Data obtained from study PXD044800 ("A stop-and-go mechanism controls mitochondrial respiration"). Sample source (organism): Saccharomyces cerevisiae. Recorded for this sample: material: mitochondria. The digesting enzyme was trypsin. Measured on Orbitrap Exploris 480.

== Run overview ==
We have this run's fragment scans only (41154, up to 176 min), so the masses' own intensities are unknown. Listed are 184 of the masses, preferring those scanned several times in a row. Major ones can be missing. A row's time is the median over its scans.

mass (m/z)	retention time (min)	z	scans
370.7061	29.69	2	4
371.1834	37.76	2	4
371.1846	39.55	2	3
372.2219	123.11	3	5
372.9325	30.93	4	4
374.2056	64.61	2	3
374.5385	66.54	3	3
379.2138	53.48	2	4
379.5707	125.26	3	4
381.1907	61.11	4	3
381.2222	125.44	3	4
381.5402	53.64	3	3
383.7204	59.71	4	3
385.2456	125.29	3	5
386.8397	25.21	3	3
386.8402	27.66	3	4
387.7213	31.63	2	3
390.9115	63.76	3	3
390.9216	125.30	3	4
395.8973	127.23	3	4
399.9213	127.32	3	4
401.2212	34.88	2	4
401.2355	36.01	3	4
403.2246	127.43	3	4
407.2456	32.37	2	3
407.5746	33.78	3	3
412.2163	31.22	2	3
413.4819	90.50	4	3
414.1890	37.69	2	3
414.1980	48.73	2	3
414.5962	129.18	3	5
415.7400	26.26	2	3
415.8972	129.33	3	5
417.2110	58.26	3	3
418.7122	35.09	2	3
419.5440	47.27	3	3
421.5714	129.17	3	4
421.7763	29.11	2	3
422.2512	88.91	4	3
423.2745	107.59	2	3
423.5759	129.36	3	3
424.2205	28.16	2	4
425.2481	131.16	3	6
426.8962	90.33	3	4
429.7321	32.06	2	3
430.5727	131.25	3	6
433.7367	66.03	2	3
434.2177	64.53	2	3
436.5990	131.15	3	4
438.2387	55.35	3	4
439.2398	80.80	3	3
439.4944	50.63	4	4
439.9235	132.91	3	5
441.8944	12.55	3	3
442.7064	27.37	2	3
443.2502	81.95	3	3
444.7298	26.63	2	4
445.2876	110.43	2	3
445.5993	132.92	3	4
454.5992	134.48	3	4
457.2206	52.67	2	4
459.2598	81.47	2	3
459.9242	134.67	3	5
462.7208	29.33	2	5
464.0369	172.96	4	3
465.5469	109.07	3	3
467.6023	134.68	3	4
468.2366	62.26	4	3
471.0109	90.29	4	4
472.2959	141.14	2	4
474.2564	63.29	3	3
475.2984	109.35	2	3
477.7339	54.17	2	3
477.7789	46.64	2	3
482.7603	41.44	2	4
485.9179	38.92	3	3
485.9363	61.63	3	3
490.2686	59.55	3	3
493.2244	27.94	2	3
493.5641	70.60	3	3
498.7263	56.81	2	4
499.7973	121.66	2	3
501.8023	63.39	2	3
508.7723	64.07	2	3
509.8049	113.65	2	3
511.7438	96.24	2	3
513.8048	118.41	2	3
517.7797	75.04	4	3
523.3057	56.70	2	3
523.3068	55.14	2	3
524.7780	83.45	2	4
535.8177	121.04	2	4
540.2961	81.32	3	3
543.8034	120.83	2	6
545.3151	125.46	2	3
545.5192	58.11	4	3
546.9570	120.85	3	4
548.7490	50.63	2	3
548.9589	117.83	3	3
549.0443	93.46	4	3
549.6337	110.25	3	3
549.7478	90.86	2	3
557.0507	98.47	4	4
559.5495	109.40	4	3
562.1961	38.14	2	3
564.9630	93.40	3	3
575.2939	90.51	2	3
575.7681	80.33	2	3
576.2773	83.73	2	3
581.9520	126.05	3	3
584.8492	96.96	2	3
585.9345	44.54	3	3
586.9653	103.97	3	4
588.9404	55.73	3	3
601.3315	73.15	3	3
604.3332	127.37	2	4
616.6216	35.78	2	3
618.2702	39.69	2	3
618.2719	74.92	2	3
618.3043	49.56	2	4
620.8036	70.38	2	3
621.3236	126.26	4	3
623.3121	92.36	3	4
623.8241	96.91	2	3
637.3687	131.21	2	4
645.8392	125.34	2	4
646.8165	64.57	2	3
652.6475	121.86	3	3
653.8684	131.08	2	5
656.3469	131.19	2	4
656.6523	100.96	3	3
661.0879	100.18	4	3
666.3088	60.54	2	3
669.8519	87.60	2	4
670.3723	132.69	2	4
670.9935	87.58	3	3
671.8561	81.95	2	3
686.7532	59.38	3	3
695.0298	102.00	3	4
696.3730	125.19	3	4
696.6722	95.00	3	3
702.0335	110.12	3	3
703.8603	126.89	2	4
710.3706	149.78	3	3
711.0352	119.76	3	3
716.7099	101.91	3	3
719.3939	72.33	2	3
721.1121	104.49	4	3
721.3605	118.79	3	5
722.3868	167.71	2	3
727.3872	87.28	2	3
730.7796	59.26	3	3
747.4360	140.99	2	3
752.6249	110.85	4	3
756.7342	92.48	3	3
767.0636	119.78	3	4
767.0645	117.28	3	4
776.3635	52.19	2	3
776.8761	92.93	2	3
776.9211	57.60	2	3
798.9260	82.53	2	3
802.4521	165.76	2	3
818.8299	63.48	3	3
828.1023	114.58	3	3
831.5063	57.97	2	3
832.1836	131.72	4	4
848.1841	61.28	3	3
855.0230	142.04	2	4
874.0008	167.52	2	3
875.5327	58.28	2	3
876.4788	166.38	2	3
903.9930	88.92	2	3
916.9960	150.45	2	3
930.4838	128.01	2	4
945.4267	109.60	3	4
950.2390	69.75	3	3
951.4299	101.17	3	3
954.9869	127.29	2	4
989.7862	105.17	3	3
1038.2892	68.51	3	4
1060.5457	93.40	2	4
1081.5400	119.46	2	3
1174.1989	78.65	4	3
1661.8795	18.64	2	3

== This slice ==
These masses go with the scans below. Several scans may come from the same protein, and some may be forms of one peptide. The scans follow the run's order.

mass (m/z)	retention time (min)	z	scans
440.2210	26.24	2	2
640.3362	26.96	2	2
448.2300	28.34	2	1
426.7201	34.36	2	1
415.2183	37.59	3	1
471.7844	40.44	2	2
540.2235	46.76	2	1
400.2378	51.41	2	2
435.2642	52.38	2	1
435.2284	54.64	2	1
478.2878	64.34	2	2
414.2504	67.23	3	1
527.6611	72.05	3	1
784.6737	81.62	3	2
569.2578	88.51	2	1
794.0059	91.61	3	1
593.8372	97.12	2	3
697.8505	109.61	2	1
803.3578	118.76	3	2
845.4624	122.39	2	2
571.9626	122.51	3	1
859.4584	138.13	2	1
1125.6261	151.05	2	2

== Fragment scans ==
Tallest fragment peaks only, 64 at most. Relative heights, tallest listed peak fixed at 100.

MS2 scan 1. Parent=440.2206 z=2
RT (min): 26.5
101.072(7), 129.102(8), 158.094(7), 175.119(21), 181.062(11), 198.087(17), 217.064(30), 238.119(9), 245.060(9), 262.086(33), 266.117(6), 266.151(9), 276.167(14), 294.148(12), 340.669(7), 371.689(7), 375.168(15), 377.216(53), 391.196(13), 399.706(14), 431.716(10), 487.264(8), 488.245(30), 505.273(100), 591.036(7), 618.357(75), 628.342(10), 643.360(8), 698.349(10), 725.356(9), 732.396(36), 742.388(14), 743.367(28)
Suggested sequence: M[Oxidation]NLQTTR
Confidence: confident
Protein: Large ribosomal subunit protein uL23m (MRP20, P32387)
Peak assignments:
101.072 Q immonium
158.094 y_1-NH3
175.119 y_1
198.087 b_2-CH4SO
245.060 b_2-NH3
262.086 b_2
276.167 y_2
375.168 b_3
377.216 y_3
487.264 y_4-H2O
488.245 y_4-NH3
505.273 y_4
618.357 y_5
732.396 y_6

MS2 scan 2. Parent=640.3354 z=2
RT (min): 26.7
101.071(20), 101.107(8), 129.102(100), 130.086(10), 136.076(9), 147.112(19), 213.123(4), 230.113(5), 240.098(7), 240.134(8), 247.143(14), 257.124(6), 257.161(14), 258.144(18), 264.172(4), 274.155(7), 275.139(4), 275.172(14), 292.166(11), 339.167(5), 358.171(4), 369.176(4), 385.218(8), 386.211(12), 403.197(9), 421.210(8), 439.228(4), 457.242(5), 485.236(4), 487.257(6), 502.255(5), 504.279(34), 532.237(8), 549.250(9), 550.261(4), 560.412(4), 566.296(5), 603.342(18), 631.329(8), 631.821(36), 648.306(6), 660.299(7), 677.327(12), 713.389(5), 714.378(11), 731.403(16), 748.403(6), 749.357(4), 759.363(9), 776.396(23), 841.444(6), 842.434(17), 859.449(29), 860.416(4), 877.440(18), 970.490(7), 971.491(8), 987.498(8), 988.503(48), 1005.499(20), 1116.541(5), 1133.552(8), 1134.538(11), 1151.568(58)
Suggested sequence: KYEQQVTQQK
Confidence: confident
Protein: Cytochrome c oxidase assembly protein COX14 (COX14, P39103)
Peak assignments:
101.071 Q immonium
101.107 a_1
129.102 y_1-H2O
130.086 y_1-NH3
136.076 Y immonium
147.112 y_1
230.113 TQ internal
257.124 QQ internal
257.161 y_2-H2O
258.144 y_2-NH3
264.172 a_2
274.155 b_2-H2O
275.139 b_2-NH3
275.172 y_2
292.166 b_2
339.167 b_5²⁺
358.171 TQQ internal
385.218 y_3-H2O
403.197 b_3-H2O
421.210 b_3
439.228 b_7²⁺
457.242 QQVT internal
485.236 EQQV internal
487.257 y_4-NH3
504.279 y_4
532.237 b_4-NH3
603.342 y_5
631.329 precursor-H2O²⁺
631.821 precursor-NH3²⁺
660.299 b_5-NH3
677.327 b_5
713.389 y_6-H2O
714.378 y_6-NH3
731.403 y_6
748.403 a_6
759.363 b_6-NH3
776.396 b_6
841.444 y_7-H2O
842.434 y_7-NH3
859.449 y_7
860.416 b_7-NH3
877.440 b_7
970.490 y_8-H2O
971.491 y_8-NH3
987.498 b_8-H2O
988.503 y_8
1005.499 b_8
1116.541 b_9-NH3
1133.552 b_9
1134.538 y_9-NH3
1151.568 y_9

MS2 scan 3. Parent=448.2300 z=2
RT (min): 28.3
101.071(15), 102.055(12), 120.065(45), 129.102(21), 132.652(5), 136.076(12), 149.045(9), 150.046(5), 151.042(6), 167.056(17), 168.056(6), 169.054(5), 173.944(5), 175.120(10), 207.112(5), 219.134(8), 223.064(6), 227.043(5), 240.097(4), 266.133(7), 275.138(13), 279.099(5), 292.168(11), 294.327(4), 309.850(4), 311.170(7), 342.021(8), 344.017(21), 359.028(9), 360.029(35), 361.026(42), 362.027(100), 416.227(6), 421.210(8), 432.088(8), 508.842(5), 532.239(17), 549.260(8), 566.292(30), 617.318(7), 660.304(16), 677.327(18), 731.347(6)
Compared with scan 2, the neutral mass is about 384.21 Da lighter. Shared peaks include scan 2's b_2, b_3 and b_5. Moved by the same mass: that scan's y_4 to 120.065 (y_1 here), y_5 to 219.134 (y_2 here).
Suggested sequence: KYEQQVT
Confidence: confident
Protein: Cytochrome c oxidase assembly protein COX14 (COX14, P39103)
Peak assignments:
101.071 Q immonium
102.055 y_1-H2O
120.065 y_1
136.076 Y immonium
219.134 y_2
266.133 b_4-H2O²⁺
275.138 b_4²⁺
292.168 b_2
421.210 b_3
532.239 b_4-NH3
660.304 b_5-NH3
677.327 b_5

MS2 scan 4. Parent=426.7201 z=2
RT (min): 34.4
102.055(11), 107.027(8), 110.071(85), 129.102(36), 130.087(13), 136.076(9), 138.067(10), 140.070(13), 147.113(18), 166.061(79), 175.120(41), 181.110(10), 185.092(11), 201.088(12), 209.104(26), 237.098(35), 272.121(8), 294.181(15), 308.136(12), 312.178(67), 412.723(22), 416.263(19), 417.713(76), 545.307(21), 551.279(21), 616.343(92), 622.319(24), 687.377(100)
Suggested sequence: [Formyl]-HAAELQR
Confidence: fairly confident
Protein: Large ribosomal subunit protein uL23m (MRP20, P32387)
Peak assignments:
102.055 E immonium
110.071 H immonium
138.067 a_1
166.061 b_1
175.120 y_1
201.088 AE internal
209.104 a_2
237.098 b_2
308.136 b_3
416.263 y_3
417.713 precursor-H2O²⁺
545.307 y_4
616.343 y_5
687.377 y_6

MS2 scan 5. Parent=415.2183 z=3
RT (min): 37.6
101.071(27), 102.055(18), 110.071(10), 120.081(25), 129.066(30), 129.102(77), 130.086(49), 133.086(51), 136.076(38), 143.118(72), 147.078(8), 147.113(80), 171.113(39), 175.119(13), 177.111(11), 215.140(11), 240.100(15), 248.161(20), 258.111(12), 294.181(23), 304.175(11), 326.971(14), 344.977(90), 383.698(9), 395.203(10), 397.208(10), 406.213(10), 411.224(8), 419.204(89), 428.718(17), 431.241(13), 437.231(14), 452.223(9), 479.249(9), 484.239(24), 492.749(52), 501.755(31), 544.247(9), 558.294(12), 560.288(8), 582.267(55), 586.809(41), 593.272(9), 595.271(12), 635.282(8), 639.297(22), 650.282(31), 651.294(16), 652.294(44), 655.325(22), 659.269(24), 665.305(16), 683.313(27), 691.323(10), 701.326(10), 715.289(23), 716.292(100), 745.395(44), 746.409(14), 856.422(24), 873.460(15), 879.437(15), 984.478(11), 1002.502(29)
Suggested sequence: AGIEQGKEHFK
Confidence: confident
Protein: Large ribosomal subunit protein uL23m (MRP20, P32387)
Peak assignments:
101.071 a_2
102.055 E immonium
110.071 H immonium
120.081 F immonium
129.066 b_2
129.102 y_1-H2O
130.086 y_1-NH3
147.113 y_1
294.181 y_2
395.203 KEH internal
428.718 y_7-NH3²⁺
431.241 y_3
437.231 y_7²⁺
452.223 GKEH internal
492.749 y_8-H2O²⁺
501.755 y_8²⁺
558.294 y_9²⁺
560.288 y_4
586.809 y_10²⁺
745.395 y_6
856.422 y_7-NH3
873.460 y_7
984.478 y_8-H2O
1002.502 y_8

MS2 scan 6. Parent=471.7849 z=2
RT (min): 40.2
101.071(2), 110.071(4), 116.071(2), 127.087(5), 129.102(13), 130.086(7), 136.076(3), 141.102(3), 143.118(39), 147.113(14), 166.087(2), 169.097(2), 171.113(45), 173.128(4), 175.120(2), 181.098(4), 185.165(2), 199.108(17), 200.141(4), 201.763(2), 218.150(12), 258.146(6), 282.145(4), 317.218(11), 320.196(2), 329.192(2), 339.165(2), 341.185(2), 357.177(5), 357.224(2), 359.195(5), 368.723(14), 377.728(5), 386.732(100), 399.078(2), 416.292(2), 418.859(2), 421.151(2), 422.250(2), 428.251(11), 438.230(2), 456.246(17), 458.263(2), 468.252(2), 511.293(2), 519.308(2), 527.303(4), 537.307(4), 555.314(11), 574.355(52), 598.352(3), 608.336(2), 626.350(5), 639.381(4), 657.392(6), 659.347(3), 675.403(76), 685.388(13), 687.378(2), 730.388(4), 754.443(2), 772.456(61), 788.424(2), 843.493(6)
Suggested sequence: VAPTTGVVAK
Confidence: confident
Protein: External NADH-ubiquinone oxidoreductase 1, mitochondrial (NDE1, P40215)
Peak assignments:
129.102 y_1-H2O
130.086 y_1-NH3
141.102 AP-CO internal
143.118 a_2
147.113 y_1
169.097 AP internal
171.113 b_2
181.098 PT-H2O internal
199.108 PT internal
200.141 y_2-H2O
218.150 y_2
258.146 TGV internal
317.218 y_3
357.177 PTTG internal
359.195 TTGV internal
377.728 y_8-H2O²⁺
386.732 y_8²⁺
422.250 y_9²⁺
456.246 PTTGV internal
555.314 PTTGVV internal
574.355 y_6
598.352 a_7
608.336 b_7-H2O
626.350 b_7
657.392 y_7-H2O
675.403 y_7
754.443 y_8-H2O
772.456 y_8
843.493 y_9

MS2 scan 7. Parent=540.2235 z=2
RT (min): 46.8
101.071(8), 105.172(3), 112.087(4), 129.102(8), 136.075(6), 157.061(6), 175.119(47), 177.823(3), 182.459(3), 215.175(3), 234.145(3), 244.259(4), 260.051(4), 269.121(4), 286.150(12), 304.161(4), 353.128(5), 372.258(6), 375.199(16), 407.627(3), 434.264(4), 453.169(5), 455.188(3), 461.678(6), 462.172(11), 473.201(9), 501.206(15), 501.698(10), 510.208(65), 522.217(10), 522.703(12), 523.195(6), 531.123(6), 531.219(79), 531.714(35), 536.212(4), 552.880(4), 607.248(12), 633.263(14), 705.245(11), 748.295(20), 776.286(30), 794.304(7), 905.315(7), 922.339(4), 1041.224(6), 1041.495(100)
Suggested sequence: no reliable match

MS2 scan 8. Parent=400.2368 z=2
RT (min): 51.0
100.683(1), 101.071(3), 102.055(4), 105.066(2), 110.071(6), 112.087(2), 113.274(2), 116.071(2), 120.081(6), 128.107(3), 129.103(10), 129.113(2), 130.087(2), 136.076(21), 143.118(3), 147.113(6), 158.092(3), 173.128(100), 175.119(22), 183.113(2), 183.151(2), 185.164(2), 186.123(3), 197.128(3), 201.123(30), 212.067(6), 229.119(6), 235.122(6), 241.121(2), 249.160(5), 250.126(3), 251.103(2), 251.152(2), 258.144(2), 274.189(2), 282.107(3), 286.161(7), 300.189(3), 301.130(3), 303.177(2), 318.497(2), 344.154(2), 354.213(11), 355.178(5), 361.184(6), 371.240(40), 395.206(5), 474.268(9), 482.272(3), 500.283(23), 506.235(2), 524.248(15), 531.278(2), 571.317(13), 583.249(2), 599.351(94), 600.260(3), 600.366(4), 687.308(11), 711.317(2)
Suggested sequence: SIVEPVR
Confidence: confident
Protein: External NADH-ubiquinone oxidoreductase 1, mitochondrial (NDE1, P40215) (or a close relative)
Peak assignments:
102.055 E immonium
112.087 R-NH3 immonium
129.113 R immonium
158.092 y_1-NH3
173.128 a_2
175.119 y_1
183.113 b_2-H2O
197.128 PV internal
201.123 b_2
229.119 VE internal
274.189 y_2
300.189 b_3
354.213 y_3-NH3
371.240 y_3
482.272 y_4-H2O
500.283 y_4
599.351 y_5

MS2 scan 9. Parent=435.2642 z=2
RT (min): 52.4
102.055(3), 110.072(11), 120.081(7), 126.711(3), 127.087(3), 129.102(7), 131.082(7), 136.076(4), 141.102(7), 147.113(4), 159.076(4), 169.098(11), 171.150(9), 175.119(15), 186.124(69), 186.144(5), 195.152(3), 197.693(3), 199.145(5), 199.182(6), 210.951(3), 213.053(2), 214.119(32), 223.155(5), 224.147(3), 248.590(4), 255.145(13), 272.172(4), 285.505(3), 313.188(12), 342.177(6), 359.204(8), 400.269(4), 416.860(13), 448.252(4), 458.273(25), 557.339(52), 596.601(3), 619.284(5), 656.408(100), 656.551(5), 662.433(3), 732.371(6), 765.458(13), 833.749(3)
Suggested sequence: NVVVVSPR
Confidence: confident
Protein: External NADH-ubiquinone oxidoreductase 1, mitochondrial (NDE1, P40215)
Peak assignments:
171.150 VV-CO internal
175.119 y_1
186.124 a_2
199.145 VV internal
214.119 b_2
255.145 y_2-NH3
272.172 y_2
313.188 b_3
342.177 y_3-NH3
359.204 y_3
458.273 y_4
557.339 y_5
656.408 y_6

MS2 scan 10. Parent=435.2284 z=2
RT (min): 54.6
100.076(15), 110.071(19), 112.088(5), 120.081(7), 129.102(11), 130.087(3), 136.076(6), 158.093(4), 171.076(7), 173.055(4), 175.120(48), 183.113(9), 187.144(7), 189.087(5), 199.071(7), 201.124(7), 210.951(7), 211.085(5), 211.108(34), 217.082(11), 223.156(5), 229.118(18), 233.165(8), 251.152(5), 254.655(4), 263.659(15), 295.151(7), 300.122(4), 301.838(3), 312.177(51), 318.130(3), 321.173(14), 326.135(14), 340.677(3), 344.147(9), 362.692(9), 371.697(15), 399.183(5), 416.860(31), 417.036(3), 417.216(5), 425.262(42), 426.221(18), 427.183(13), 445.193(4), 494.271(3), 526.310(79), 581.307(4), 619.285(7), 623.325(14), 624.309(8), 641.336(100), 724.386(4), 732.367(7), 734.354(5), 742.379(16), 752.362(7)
Suggested sequence: [Formyl]-VTDTLHR
Confidence: fairly confident
Protein: Cytochrome c oxidase assembly protein COX14 (COX14, P39103)
Peak assignments:
100.076 a_1
110.071 H immonium
112.088 R-NH3 immonium
158.093 y_1-NH3
175.120 y_1
189.087 TD-CO internal
199.071 TD-H2O internal
201.124 a_2
211.108 b_2-H2O
217.082 TD internal
223.156 LH-CO internal
229.118 b_2
251.152 LH internal
254.655 y_4-H2O²⁺
263.659 y_4²⁺
295.151 y_2-NH3
312.177 y_2
318.130 TDT internal
321.173 y_5²⁺
326.135 b_3-H2O
344.147 b_3
362.692 y_6-H2O²⁺
371.697 y_6²⁺
425.262 y_3
426.221 precursor-H2O²⁺
427.183 b_4-H2O
445.193 b_4
526.310 y_4
623.325 y_5-H2O
624.309 y_5-NH3
641.336 y_5
742.379 y_6

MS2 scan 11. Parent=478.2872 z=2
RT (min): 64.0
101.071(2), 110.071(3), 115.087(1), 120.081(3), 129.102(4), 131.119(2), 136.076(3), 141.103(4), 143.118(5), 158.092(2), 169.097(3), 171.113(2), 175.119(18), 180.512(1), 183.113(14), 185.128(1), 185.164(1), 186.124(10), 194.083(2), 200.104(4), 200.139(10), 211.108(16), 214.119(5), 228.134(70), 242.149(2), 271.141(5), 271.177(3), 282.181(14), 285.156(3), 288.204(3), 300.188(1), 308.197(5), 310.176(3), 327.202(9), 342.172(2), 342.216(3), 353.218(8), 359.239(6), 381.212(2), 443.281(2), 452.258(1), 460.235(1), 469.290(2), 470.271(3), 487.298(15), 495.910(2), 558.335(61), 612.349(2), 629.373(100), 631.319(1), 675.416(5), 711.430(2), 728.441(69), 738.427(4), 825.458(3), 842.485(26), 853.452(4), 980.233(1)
Suggested sequence: LNVAAQAIR
Confidence: confident
Protein: ATP synthase subunit epsilon, mitochondrial (ATP15, P21306)
Peak assignments:
101.071 Q immonium
143.118 VA-CO internal
158.092 y_1-NH3
171.113 VA internal
175.119 y_1
185.128 AI internal
186.124 NV-CO internal
200.104 AQ internal
200.139 a_2
211.108 b_2-NH3
214.119 NV internal
228.134 b_2
242.149 VAA internal
271.141 AAQ internal
271.177 y_2-NH3
285.156 NVA internal
288.204 y_2
310.176 b_3-NH3
327.202 b_3
342.216 y_3-NH3
359.239 y_3
381.212 b_4-NH3
469.290 y_4-H2O
470.271 y_4-NH3
487.298 y_4
558.335 y_5
612.349 y_6-NH3
629.373 y_6
728.441 y_7
825.458 y_8-NH3
842.485 y_8

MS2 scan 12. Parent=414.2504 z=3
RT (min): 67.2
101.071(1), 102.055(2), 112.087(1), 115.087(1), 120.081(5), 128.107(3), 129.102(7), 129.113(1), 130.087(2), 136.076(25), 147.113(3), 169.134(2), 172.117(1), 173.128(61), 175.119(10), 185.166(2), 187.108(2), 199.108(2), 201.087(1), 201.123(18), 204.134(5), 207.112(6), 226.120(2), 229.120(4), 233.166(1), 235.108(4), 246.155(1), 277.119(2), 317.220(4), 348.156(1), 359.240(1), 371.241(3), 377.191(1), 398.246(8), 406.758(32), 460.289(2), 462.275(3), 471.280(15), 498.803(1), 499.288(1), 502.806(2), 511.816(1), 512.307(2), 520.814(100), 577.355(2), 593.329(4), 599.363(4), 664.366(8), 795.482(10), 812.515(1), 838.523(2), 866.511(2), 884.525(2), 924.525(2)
Against scan 8, this peptide measures about 441.27 Da heavier. Recurring here: that scan's b_2 and y_1. Shifted by that mass: that scan's y_3 to 812.515 (y_7 here).
Suggested sequence: SIVEPVRTIAR
Confidence: confident
Protein: External NADH-ubiquinone oxidoreductase 1, mitochondrial (NDE1, P40215)
Peak assignments:
102.055 E immonium
112.087 R-NH3 immonium
129.113 R immonium
173.128 a_2
175.119 y_1
201.123 b_2
229.120 VE internal
246.155 y_2
359.240 y_3
371.241 RTI internal
398.246 y_7-NH3²⁺
406.758 y_7²⁺
460.289 y_4
462.275 y_8-H2O²⁺
471.280 y_8²⁺
520.814 y_9²⁺
577.355 y_10²⁺
599.363 y_5-NH3
795.482 y_7-NH3
812.515 y_7
924.525 y_8-NH3

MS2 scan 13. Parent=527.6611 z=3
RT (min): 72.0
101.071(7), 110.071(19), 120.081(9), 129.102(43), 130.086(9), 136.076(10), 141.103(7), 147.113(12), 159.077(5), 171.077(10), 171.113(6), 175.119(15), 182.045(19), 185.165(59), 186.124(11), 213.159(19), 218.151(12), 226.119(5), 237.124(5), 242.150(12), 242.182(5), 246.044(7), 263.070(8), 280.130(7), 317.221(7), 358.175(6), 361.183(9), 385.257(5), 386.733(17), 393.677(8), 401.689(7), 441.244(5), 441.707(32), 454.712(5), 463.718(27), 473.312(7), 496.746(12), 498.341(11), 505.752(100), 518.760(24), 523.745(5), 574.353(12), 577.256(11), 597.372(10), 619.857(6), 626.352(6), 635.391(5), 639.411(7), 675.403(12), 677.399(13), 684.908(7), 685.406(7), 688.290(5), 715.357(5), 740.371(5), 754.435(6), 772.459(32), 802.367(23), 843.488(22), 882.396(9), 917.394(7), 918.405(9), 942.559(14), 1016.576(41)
Relative to scan 6, this peptide measures about 638.41 Da heavier. Recurring here: that scan's y_1, y_2, y_3, y_6, y_7, y_8, y_8²⁺ and y_9.
Suggested sequence: VILQK[Carbamidomethyl]VAPTTGVVAK
Confidence: leaning
Protein: External NADH-ubiquinone oxidoreductase 1, mitochondrial (NDE1, P40215), if the peptide is right
Peak assignments:
101.071 Q immonium
129.102 y_1-H2O
130.086 y_1-NH3
147.113 y_1
185.165 a_2
213.159 b_2
218.151 y_2
317.221 y_3
386.733 y_8²⁺
473.312 y_5
574.353 y_6
619.857 y_12-NH3²⁺
639.411 b_5
675.403 y_7
684.908 y_13²⁺
685.406 y_13²⁺ M+1
754.435 y_8-H2O
772.459 y_8
843.488 y_9
942.559 y_10

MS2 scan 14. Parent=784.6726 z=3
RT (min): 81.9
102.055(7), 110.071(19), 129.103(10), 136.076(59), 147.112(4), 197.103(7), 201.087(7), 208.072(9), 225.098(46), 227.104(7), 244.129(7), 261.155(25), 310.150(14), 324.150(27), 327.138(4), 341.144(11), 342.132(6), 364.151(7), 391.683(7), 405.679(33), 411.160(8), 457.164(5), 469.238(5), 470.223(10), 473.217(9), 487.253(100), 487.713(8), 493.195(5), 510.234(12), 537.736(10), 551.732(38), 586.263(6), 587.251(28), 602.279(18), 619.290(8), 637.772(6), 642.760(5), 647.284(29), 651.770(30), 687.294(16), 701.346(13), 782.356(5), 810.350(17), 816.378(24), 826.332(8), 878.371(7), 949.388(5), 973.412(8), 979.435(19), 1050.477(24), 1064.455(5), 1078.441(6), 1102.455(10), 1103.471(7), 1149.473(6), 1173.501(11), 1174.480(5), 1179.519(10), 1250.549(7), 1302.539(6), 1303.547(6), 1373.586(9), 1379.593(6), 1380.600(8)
Suggested sequence: SHGEVHYYEAEAYDVDPENK
Confidence: confident
Protein: External NADH-ubiquinone oxidoreductase 1, mitochondrial (NDE1, P40215)
Peak assignments:
102.055 E immonium
110.071 H immonium
129.103 y_1-H2O
136.076 Y immonium
147.112 y_1
197.103 a_2
201.087 EA internal
225.098 b_2
227.104 PE internal
244.129 y_4²⁺
261.155 y_2
324.150 b_6²⁺
341.144 PEN internal
342.132 DPE internal
364.151 YEA internal
405.679 b_7²⁺
411.160 b_4
469.238 y_4-H2O
470.223 y_4-NH3
487.253 y_4
493.195 YEAE internal
510.234 b_5
551.732 b_9²⁺
587.251 b_10²⁺
602.279 y_5
619.290 a_6
642.760 b_11-H2O²⁺
647.284 b_6
651.770 b_11²⁺
687.294 b_12²⁺
701.346 y_6
782.356 a_7
810.350 b_7
816.378 y_7
826.332 b_14²⁺
973.412 b_8
979.435 y_8
1050.477 y_9
1064.455 y_18²⁺
1102.455 b_9
1103.471 b_19²⁺
1173.501 b_10
1179.519 y_10
1250.549 y_11
1302.539 b_11
1303.547 b_11 M+1
1373.586 b_12
1379.593 y_12
1380.600 y_12 M+1

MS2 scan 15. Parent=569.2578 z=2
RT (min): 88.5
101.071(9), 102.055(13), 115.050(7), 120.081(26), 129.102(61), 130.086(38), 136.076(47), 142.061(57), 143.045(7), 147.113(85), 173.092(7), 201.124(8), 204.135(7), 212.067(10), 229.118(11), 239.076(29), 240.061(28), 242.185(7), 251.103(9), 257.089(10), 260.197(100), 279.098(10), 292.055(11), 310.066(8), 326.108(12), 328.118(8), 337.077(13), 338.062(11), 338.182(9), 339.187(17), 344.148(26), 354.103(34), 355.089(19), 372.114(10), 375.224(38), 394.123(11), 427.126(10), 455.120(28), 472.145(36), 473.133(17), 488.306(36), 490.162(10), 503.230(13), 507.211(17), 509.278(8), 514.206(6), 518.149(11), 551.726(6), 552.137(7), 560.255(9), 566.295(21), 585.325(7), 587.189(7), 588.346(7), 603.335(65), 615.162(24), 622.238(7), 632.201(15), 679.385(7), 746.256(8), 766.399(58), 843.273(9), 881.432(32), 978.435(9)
Suggested sequence: [Formyl]-NNDYDLDLK
Confidence: fairly confident
Protein: External NADH-ubiquinone oxidoreductase 1, mitochondrial (NDE1, P40215)
Peak assignments:
115.050 a_1
129.102 y_1-H2O
130.086 y_1-NH3
136.076 Y immonium
143.045 b_1
147.113 y_1
201.124 DL-CO internal
229.118 DL internal
239.076 b_2-H2O
240.061 b_2-NH3
242.185 y_2-H2O
251.103 DY-CO internal
257.089 b_2
260.197 y_2
279.098 DY internal
344.148 DLD internal
354.103 b_3-H2O
355.089 b_3-NH3
372.114 b_3
375.224 y_3
394.123 DYD internal
488.306 y_4
507.211 DYDL internal
518.149 b_4-NH3
560.255 precursor-H2O²⁺
585.325 y_5-H2O
603.335 y_5
632.201 b_5-H2O
746.256 b_6-NH3
766.399 y_6
881.432 y_7
978.435 y_8-NH3

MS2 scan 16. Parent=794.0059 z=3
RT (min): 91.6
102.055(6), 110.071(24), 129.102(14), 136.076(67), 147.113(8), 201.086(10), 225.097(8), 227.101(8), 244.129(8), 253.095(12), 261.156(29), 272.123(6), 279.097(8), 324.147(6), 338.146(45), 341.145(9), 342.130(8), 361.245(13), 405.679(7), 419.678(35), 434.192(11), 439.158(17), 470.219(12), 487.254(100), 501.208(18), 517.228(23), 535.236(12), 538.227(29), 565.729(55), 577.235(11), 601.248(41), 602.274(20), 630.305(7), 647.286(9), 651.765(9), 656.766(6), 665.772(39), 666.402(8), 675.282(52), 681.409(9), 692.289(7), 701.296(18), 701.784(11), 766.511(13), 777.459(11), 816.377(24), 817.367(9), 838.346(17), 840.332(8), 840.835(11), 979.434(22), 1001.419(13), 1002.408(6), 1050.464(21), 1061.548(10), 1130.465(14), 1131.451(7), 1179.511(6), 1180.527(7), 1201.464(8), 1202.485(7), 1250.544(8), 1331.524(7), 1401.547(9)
Compared with scan 14, the neutral mass is about 28.00 Da heavier. Shared peaks include scan 14's y_4, y_4²⁺, y_5, y_7, y_8, y_9, y_10 and y_11. Moved by the same mass, divided by the ion's charge: scan 14's b_2 to 253.095, b_4 to 439.158, b_5 to 538.227, b_6 to 675.282, b_6²⁺ to 338.146.
Suggested sequence: [Formyl]-SHGEVHYYEAEAYDVDPENK
Confidence: leaning
Also possible: S[Formyl]HGEVHYYEAEAYDVDPENK (doubtful)
Localization is not certain.
Protein: External NADH-ubiquinone oxidoreductase 1, mitochondrial (NDE1, P40215)
Peak assignments under the best match:
102.055 E immonium
110.071 H immonium
129.102 y_1-H2O
136.076 Y immonium
147.113 y_1
201.086 EA internal
225.097 a_2
227.101 PE internal
244.129 y_4²⁺
253.095 b_2
261.156 y_2
272.123 AEA internal
279.097 YD internal
338.146 b_6²⁺
341.145 PEN internal
342.130 DPE internal
419.678 b_7²⁺
439.158 b_4
470.219 y_4-NH3
487.254 y_4
501.208 b_8²⁺
517.228 y_9-NH3²⁺
538.227 b_5
565.729 b_9²⁺
601.248 b_10²⁺
602.274 y_5
647.286 a_6
656.766 b_11-H2O²⁺
665.772 b_11²⁺
675.282 b_6
692.289 b_12-H2O²⁺
701.296 b_12²⁺
816.377 y_7
838.346 b_7
840.332 b_14²⁺
840.835 b_14²⁺ M+1
979.434 y_8
1001.419 b_8
1050.464 y_9
1130.465 b_9
1179.511 y_10
1250.544 y_11
1401.547 b_12

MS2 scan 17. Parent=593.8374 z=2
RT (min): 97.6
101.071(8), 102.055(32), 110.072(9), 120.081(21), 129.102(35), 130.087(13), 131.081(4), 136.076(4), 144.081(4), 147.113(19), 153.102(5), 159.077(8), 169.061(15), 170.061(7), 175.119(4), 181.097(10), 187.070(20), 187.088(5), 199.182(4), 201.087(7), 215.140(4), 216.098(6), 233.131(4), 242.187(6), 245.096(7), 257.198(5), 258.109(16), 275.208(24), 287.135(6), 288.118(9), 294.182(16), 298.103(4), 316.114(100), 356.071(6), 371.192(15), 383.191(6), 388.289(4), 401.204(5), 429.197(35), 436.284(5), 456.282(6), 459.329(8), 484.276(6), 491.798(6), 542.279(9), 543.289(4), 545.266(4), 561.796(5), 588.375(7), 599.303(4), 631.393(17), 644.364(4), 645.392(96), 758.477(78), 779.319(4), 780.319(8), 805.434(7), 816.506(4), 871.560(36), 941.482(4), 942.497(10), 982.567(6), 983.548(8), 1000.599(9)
Suggested sequence: DAEILAKIAKD
Confidence: fairly confident
Protein: 10 kDa heat shock protein, mitochondrial (HSP10, P38910)
Peak assignments:
102.055 E immonium
159.077 a_2
169.061 b_2-H2O
187.070 b_2
201.087 AE internal
242.187 KI internal
288.118 a_3
298.103 b_3-H2O
316.114 b_3
401.204 a_4
429.197 b_4
436.284 y_8²⁺
491.798 y_9-H2O²⁺
542.279 b_5
645.392 y_6
758.477 y_7
871.560 y_8
1000.599 y_9

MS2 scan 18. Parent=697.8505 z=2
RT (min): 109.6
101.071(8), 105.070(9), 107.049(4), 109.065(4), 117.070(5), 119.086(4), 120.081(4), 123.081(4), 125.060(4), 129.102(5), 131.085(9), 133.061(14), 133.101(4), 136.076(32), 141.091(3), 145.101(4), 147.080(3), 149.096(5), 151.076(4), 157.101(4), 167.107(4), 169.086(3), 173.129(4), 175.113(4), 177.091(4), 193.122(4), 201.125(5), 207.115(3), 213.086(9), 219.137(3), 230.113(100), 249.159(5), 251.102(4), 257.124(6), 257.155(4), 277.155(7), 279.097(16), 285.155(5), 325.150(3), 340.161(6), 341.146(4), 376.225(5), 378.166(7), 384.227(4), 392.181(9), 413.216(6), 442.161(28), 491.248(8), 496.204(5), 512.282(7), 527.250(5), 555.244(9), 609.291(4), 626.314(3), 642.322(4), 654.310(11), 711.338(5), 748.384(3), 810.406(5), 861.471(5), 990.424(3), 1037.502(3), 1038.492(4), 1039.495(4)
Suggested sequence: YDYLVVGVGAQPN
Confidence: confident
Protein: External NADH-ubiquinone oxidoreductase 1, mitochondrial (NDE1, P40215)
Peak assignments:
101.071 Q immonium
133.061 y_1
136.076 Y immonium
213.086 y_2-NH3
230.113 y_2
249.159 YL-CO internal
251.102 a_2
257.124 GAQ internal
277.155 YL internal
279.097 b_2
285.155 GVGA internal
340.161 y_3-H2O
341.146 y_3-NH3
376.225 YLV internal
392.181 DYL internal
442.161 b_3
491.248 DYLV internal
527.250 a_4
555.244 b_4
626.314 a_5
642.322 y_7
654.310 b_5
810.406 b_7

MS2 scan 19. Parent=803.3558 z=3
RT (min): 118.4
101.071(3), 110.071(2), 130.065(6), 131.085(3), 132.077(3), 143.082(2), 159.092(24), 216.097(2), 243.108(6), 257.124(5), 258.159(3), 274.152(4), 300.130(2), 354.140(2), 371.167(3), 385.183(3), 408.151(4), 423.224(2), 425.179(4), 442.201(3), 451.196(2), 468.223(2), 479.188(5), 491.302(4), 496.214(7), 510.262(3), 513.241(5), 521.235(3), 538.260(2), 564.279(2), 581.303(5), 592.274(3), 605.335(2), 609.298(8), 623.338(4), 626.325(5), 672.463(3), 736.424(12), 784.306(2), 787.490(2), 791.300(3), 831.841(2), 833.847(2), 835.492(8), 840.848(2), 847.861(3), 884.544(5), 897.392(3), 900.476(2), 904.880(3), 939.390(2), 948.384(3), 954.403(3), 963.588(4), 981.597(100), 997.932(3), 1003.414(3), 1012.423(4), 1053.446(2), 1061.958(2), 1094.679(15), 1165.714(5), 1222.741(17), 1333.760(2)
Suggested sequence: none found

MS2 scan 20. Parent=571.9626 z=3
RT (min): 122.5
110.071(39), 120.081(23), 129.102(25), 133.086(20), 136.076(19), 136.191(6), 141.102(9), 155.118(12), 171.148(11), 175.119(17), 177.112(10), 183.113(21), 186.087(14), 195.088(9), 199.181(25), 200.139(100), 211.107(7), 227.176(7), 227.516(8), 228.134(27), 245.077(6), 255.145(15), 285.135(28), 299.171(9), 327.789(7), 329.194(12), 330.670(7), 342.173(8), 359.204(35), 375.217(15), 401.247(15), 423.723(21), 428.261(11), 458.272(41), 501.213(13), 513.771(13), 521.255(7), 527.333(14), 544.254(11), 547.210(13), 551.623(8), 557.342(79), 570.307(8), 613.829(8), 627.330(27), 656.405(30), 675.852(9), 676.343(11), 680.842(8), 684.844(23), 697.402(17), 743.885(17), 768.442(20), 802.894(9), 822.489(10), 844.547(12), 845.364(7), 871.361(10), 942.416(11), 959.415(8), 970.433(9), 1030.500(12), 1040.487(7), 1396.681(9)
Compared with scan 9, the neutral mass is about 844.35 Da heavier. Recurring here: scan 9's y_1, y_3, y_4, y_5 and y_6.
Suggested sequence: NLDTTLYNVVVVSPR, carrying an aluminium ion in place of three protons (+23.958 Da) at an undetermined site
Confidence: fairly confident
Protein: External NADH-ubiquinone oxidoreductase 1, mitochondrial (NDE1, P40215)
Peak assignments:
136.076 Y immonium
175.119 y_1
200.139 a_2
211.107 b_2-NH3
228.134 b_2
255.145 y_2-NH3
342.173 y_3-NH3
359.204 y_3
458.272 y_4
557.342 y_5
656.405 y_6
743.885 y_13²⁺
845.364 b_7
959.415 b_8

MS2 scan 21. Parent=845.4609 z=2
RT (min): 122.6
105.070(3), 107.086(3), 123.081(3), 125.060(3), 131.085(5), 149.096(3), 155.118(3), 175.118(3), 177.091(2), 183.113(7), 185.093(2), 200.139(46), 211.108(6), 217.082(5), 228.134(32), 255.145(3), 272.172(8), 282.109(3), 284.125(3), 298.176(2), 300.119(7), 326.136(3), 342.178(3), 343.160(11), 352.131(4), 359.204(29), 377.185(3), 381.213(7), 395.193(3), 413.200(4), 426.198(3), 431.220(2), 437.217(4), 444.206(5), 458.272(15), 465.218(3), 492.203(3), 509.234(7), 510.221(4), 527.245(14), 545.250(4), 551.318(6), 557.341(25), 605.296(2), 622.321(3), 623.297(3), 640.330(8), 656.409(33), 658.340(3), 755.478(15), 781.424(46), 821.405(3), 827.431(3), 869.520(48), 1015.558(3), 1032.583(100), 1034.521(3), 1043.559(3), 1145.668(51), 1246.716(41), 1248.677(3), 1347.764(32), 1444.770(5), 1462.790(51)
Against scan 20, the neutral mass is about 23.96 Da lighter. Recurring here: that scan's b_2, y_1, y_3, y_4, y_5 and y_6. Moved by the same mass: that scan's b_7 to 821.405.
Suggested sequence: NLDTTLYNVVVVSPR
Confidence: confident
Protein: External NADH-ubiquinone oxidoreductase 1, mitochondrial (NDE1, P40215)
Peak assignments:
175.118 y_1
185.093 SP internal
200.139 a_2
211.108 b_2-NH3
217.082 DT internal
228.134 b_2
255.145 y_2-NH3
272.172 y_2
326.136 b_3-NH3
342.178 y_3-NH3
343.160 b_3
359.204 y_3
377.185 YNV internal
426.198 b_4-H2O
444.206 b_4
458.272 y_4
527.245 b_5-H2O
557.341 y_5
640.330 b_6-H2O
656.409 y_6
658.340 b_6
755.478 y_7
821.405 b_7
869.520 y_8
1015.558 y_9-NH3
1032.583 y_9
1034.521 b_9
1145.668 y_10
1246.716 y_11
1347.764 y_12
1444.770 y_13-H2O
1462.790 y_13

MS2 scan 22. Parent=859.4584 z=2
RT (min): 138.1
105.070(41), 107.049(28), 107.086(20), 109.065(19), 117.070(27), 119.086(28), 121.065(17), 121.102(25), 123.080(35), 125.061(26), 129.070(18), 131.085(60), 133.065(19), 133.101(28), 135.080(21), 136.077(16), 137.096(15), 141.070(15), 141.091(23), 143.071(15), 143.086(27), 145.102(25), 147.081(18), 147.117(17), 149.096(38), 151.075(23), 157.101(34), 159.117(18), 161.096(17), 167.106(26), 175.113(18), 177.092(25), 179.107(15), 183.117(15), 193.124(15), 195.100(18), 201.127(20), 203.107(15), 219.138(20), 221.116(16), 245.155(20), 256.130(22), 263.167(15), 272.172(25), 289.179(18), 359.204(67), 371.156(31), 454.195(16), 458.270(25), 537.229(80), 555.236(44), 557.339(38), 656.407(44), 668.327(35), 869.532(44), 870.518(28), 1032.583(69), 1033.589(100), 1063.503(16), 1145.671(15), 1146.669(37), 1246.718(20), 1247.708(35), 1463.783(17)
Relative to scan 21, the neutral mass is about 27.99 Da heavier. The peaks in common include that scan's y_3, y_4, y_5, y_6, y_8, y_9, y_10 and y_11. Moved by the same mass: scan 21's b_2 to 256.130, b_3 to 371.156.
Suggested sequence: [Formyl]-NLDTTLYNVVVVSPR
Confidence: fairly confident
Protein: External NADH-ubiquinone oxidoreductase 1, mitochondrial (NDE1, P40215)
Peak assignments:
136.077 Y immonium
256.130 b_2
272.172 y_2
359.204 y_3
371.156 b_3
454.195 b_4-H2O
458.270 y_4
555.236 b_5-H2O
557.339 y_5
656.407 y_6
668.327 b_6-H2O
869.532 y_8
1032.583 y_9
1145.671 y_10
1246.718 y_11

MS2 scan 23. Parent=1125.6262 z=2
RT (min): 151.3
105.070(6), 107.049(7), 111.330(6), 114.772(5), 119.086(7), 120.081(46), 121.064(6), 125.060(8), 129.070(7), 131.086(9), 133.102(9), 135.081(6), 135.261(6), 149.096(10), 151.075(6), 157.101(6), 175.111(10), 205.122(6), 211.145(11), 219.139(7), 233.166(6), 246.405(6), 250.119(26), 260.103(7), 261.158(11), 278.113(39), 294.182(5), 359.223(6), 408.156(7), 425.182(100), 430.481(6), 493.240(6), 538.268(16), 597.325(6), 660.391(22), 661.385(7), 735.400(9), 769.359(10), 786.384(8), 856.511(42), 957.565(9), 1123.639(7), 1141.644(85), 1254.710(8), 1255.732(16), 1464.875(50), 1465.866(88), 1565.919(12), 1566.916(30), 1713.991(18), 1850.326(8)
Suggested sequence: NYFLFTPLLPSTPVGTIELK
Confidence: confident
Protein: External NADH-ubiquinone oxidoreductase 1, mitochondrial (NDE1, P40215)
Peak assignments:
120.081 F immonium
211.145 PL internal
233.166 FL-CO internal
250.119 a_2
260.103 b_2-H2O
261.158 FL internal
278.113 b_2
408.156 b_3-NH3
425.182 b_3
538.268 b_4
597.325 PVGTIE internal
660.391 y_6
769.359 b_6-NH3
786.384 b_6
856.511 y_8
957.565 y_9
1123.639 y_11-H2O
1141.644 y_11
1254.710 y_12
1464.875 y_14
1465.866 y_14 M+1
1565.919 y_15

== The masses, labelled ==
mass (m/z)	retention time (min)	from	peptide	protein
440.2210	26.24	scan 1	M[Oxidation]NLQTTR	MRP20
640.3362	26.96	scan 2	KYEQQVTQQK	COX14
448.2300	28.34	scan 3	KYEQQVT	COX14
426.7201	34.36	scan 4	[Formyl]-HAAELQR	MRP20
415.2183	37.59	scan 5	AGIEQGKEHFK	MRP20
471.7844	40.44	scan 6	VAPTTGVVAK	NDE1
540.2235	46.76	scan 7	unassigned	-
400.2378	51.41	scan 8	SIVEPVR	NDE1 (or a close relative)
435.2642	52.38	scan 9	NVVVVSPR	NDE1
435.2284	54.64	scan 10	[Formyl]-VTDTLHR	COX14
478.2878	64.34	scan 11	LNVAAQAIR	ATP15
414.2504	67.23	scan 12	SIVEPVRTIAR	NDE1
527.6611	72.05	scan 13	VILQK[Carbamidomethyl]VAPTTGVVAK (uncertain)	NDE1, if the peptide is right
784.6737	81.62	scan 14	SHGEVHYYEAEAYDVDPENK	NDE1
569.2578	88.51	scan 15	[Formyl]-NNDYDLDLK	NDE1
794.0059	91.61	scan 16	[Formyl]-SHGEVHYYEAEAYDVDPENK (site uncertain)	NDE1
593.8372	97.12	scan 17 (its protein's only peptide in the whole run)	DAEILAKIAKD	HSP10 (rests on one peptide)
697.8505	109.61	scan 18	YDYLVVGVGAQPN	NDE1
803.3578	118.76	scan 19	unassigned	-
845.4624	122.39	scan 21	NLDTTLYNVVVVSPR	NDE1
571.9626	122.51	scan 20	NLDTTLYNVVVVSPR plus an aluminium ion in place of three protons (+23.958 Da), site not determined	NDE1
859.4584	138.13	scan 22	[Formyl]-NLDTTLYNVVVVSPR	NDE1
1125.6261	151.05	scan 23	NYFLFTPLLPSTPVGTIELK	NDE1

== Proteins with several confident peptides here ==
- Scans 1, 4 and 5: 3 peptides of Large ribosomal subunit protein uL23m (MRP20, P32387). These scans cover residues 68-78, 145-151 and 242-248 of its 263 residues.
- Scans 2, 3 and 10: 3 peptides of Cytochrome c oxidase assembly protein COX14 (COX14, P39103). These scans cover residues 10-16 and 43-52 of its 70 residues.
- Scans 6, 8, 9, 12, 14, 15, 16, 18, 20, 21, 22 and 23: 9 peptides of External NADH-ubiquinone oxidoreductase 1, mitochondrial (NDE1, P40215). These scans cover residues 51-60, 130-175, 177-196 and 206-227 of its 560 residues. 1 of the peptides could also come from a close relative. Scan 13 may belong here too.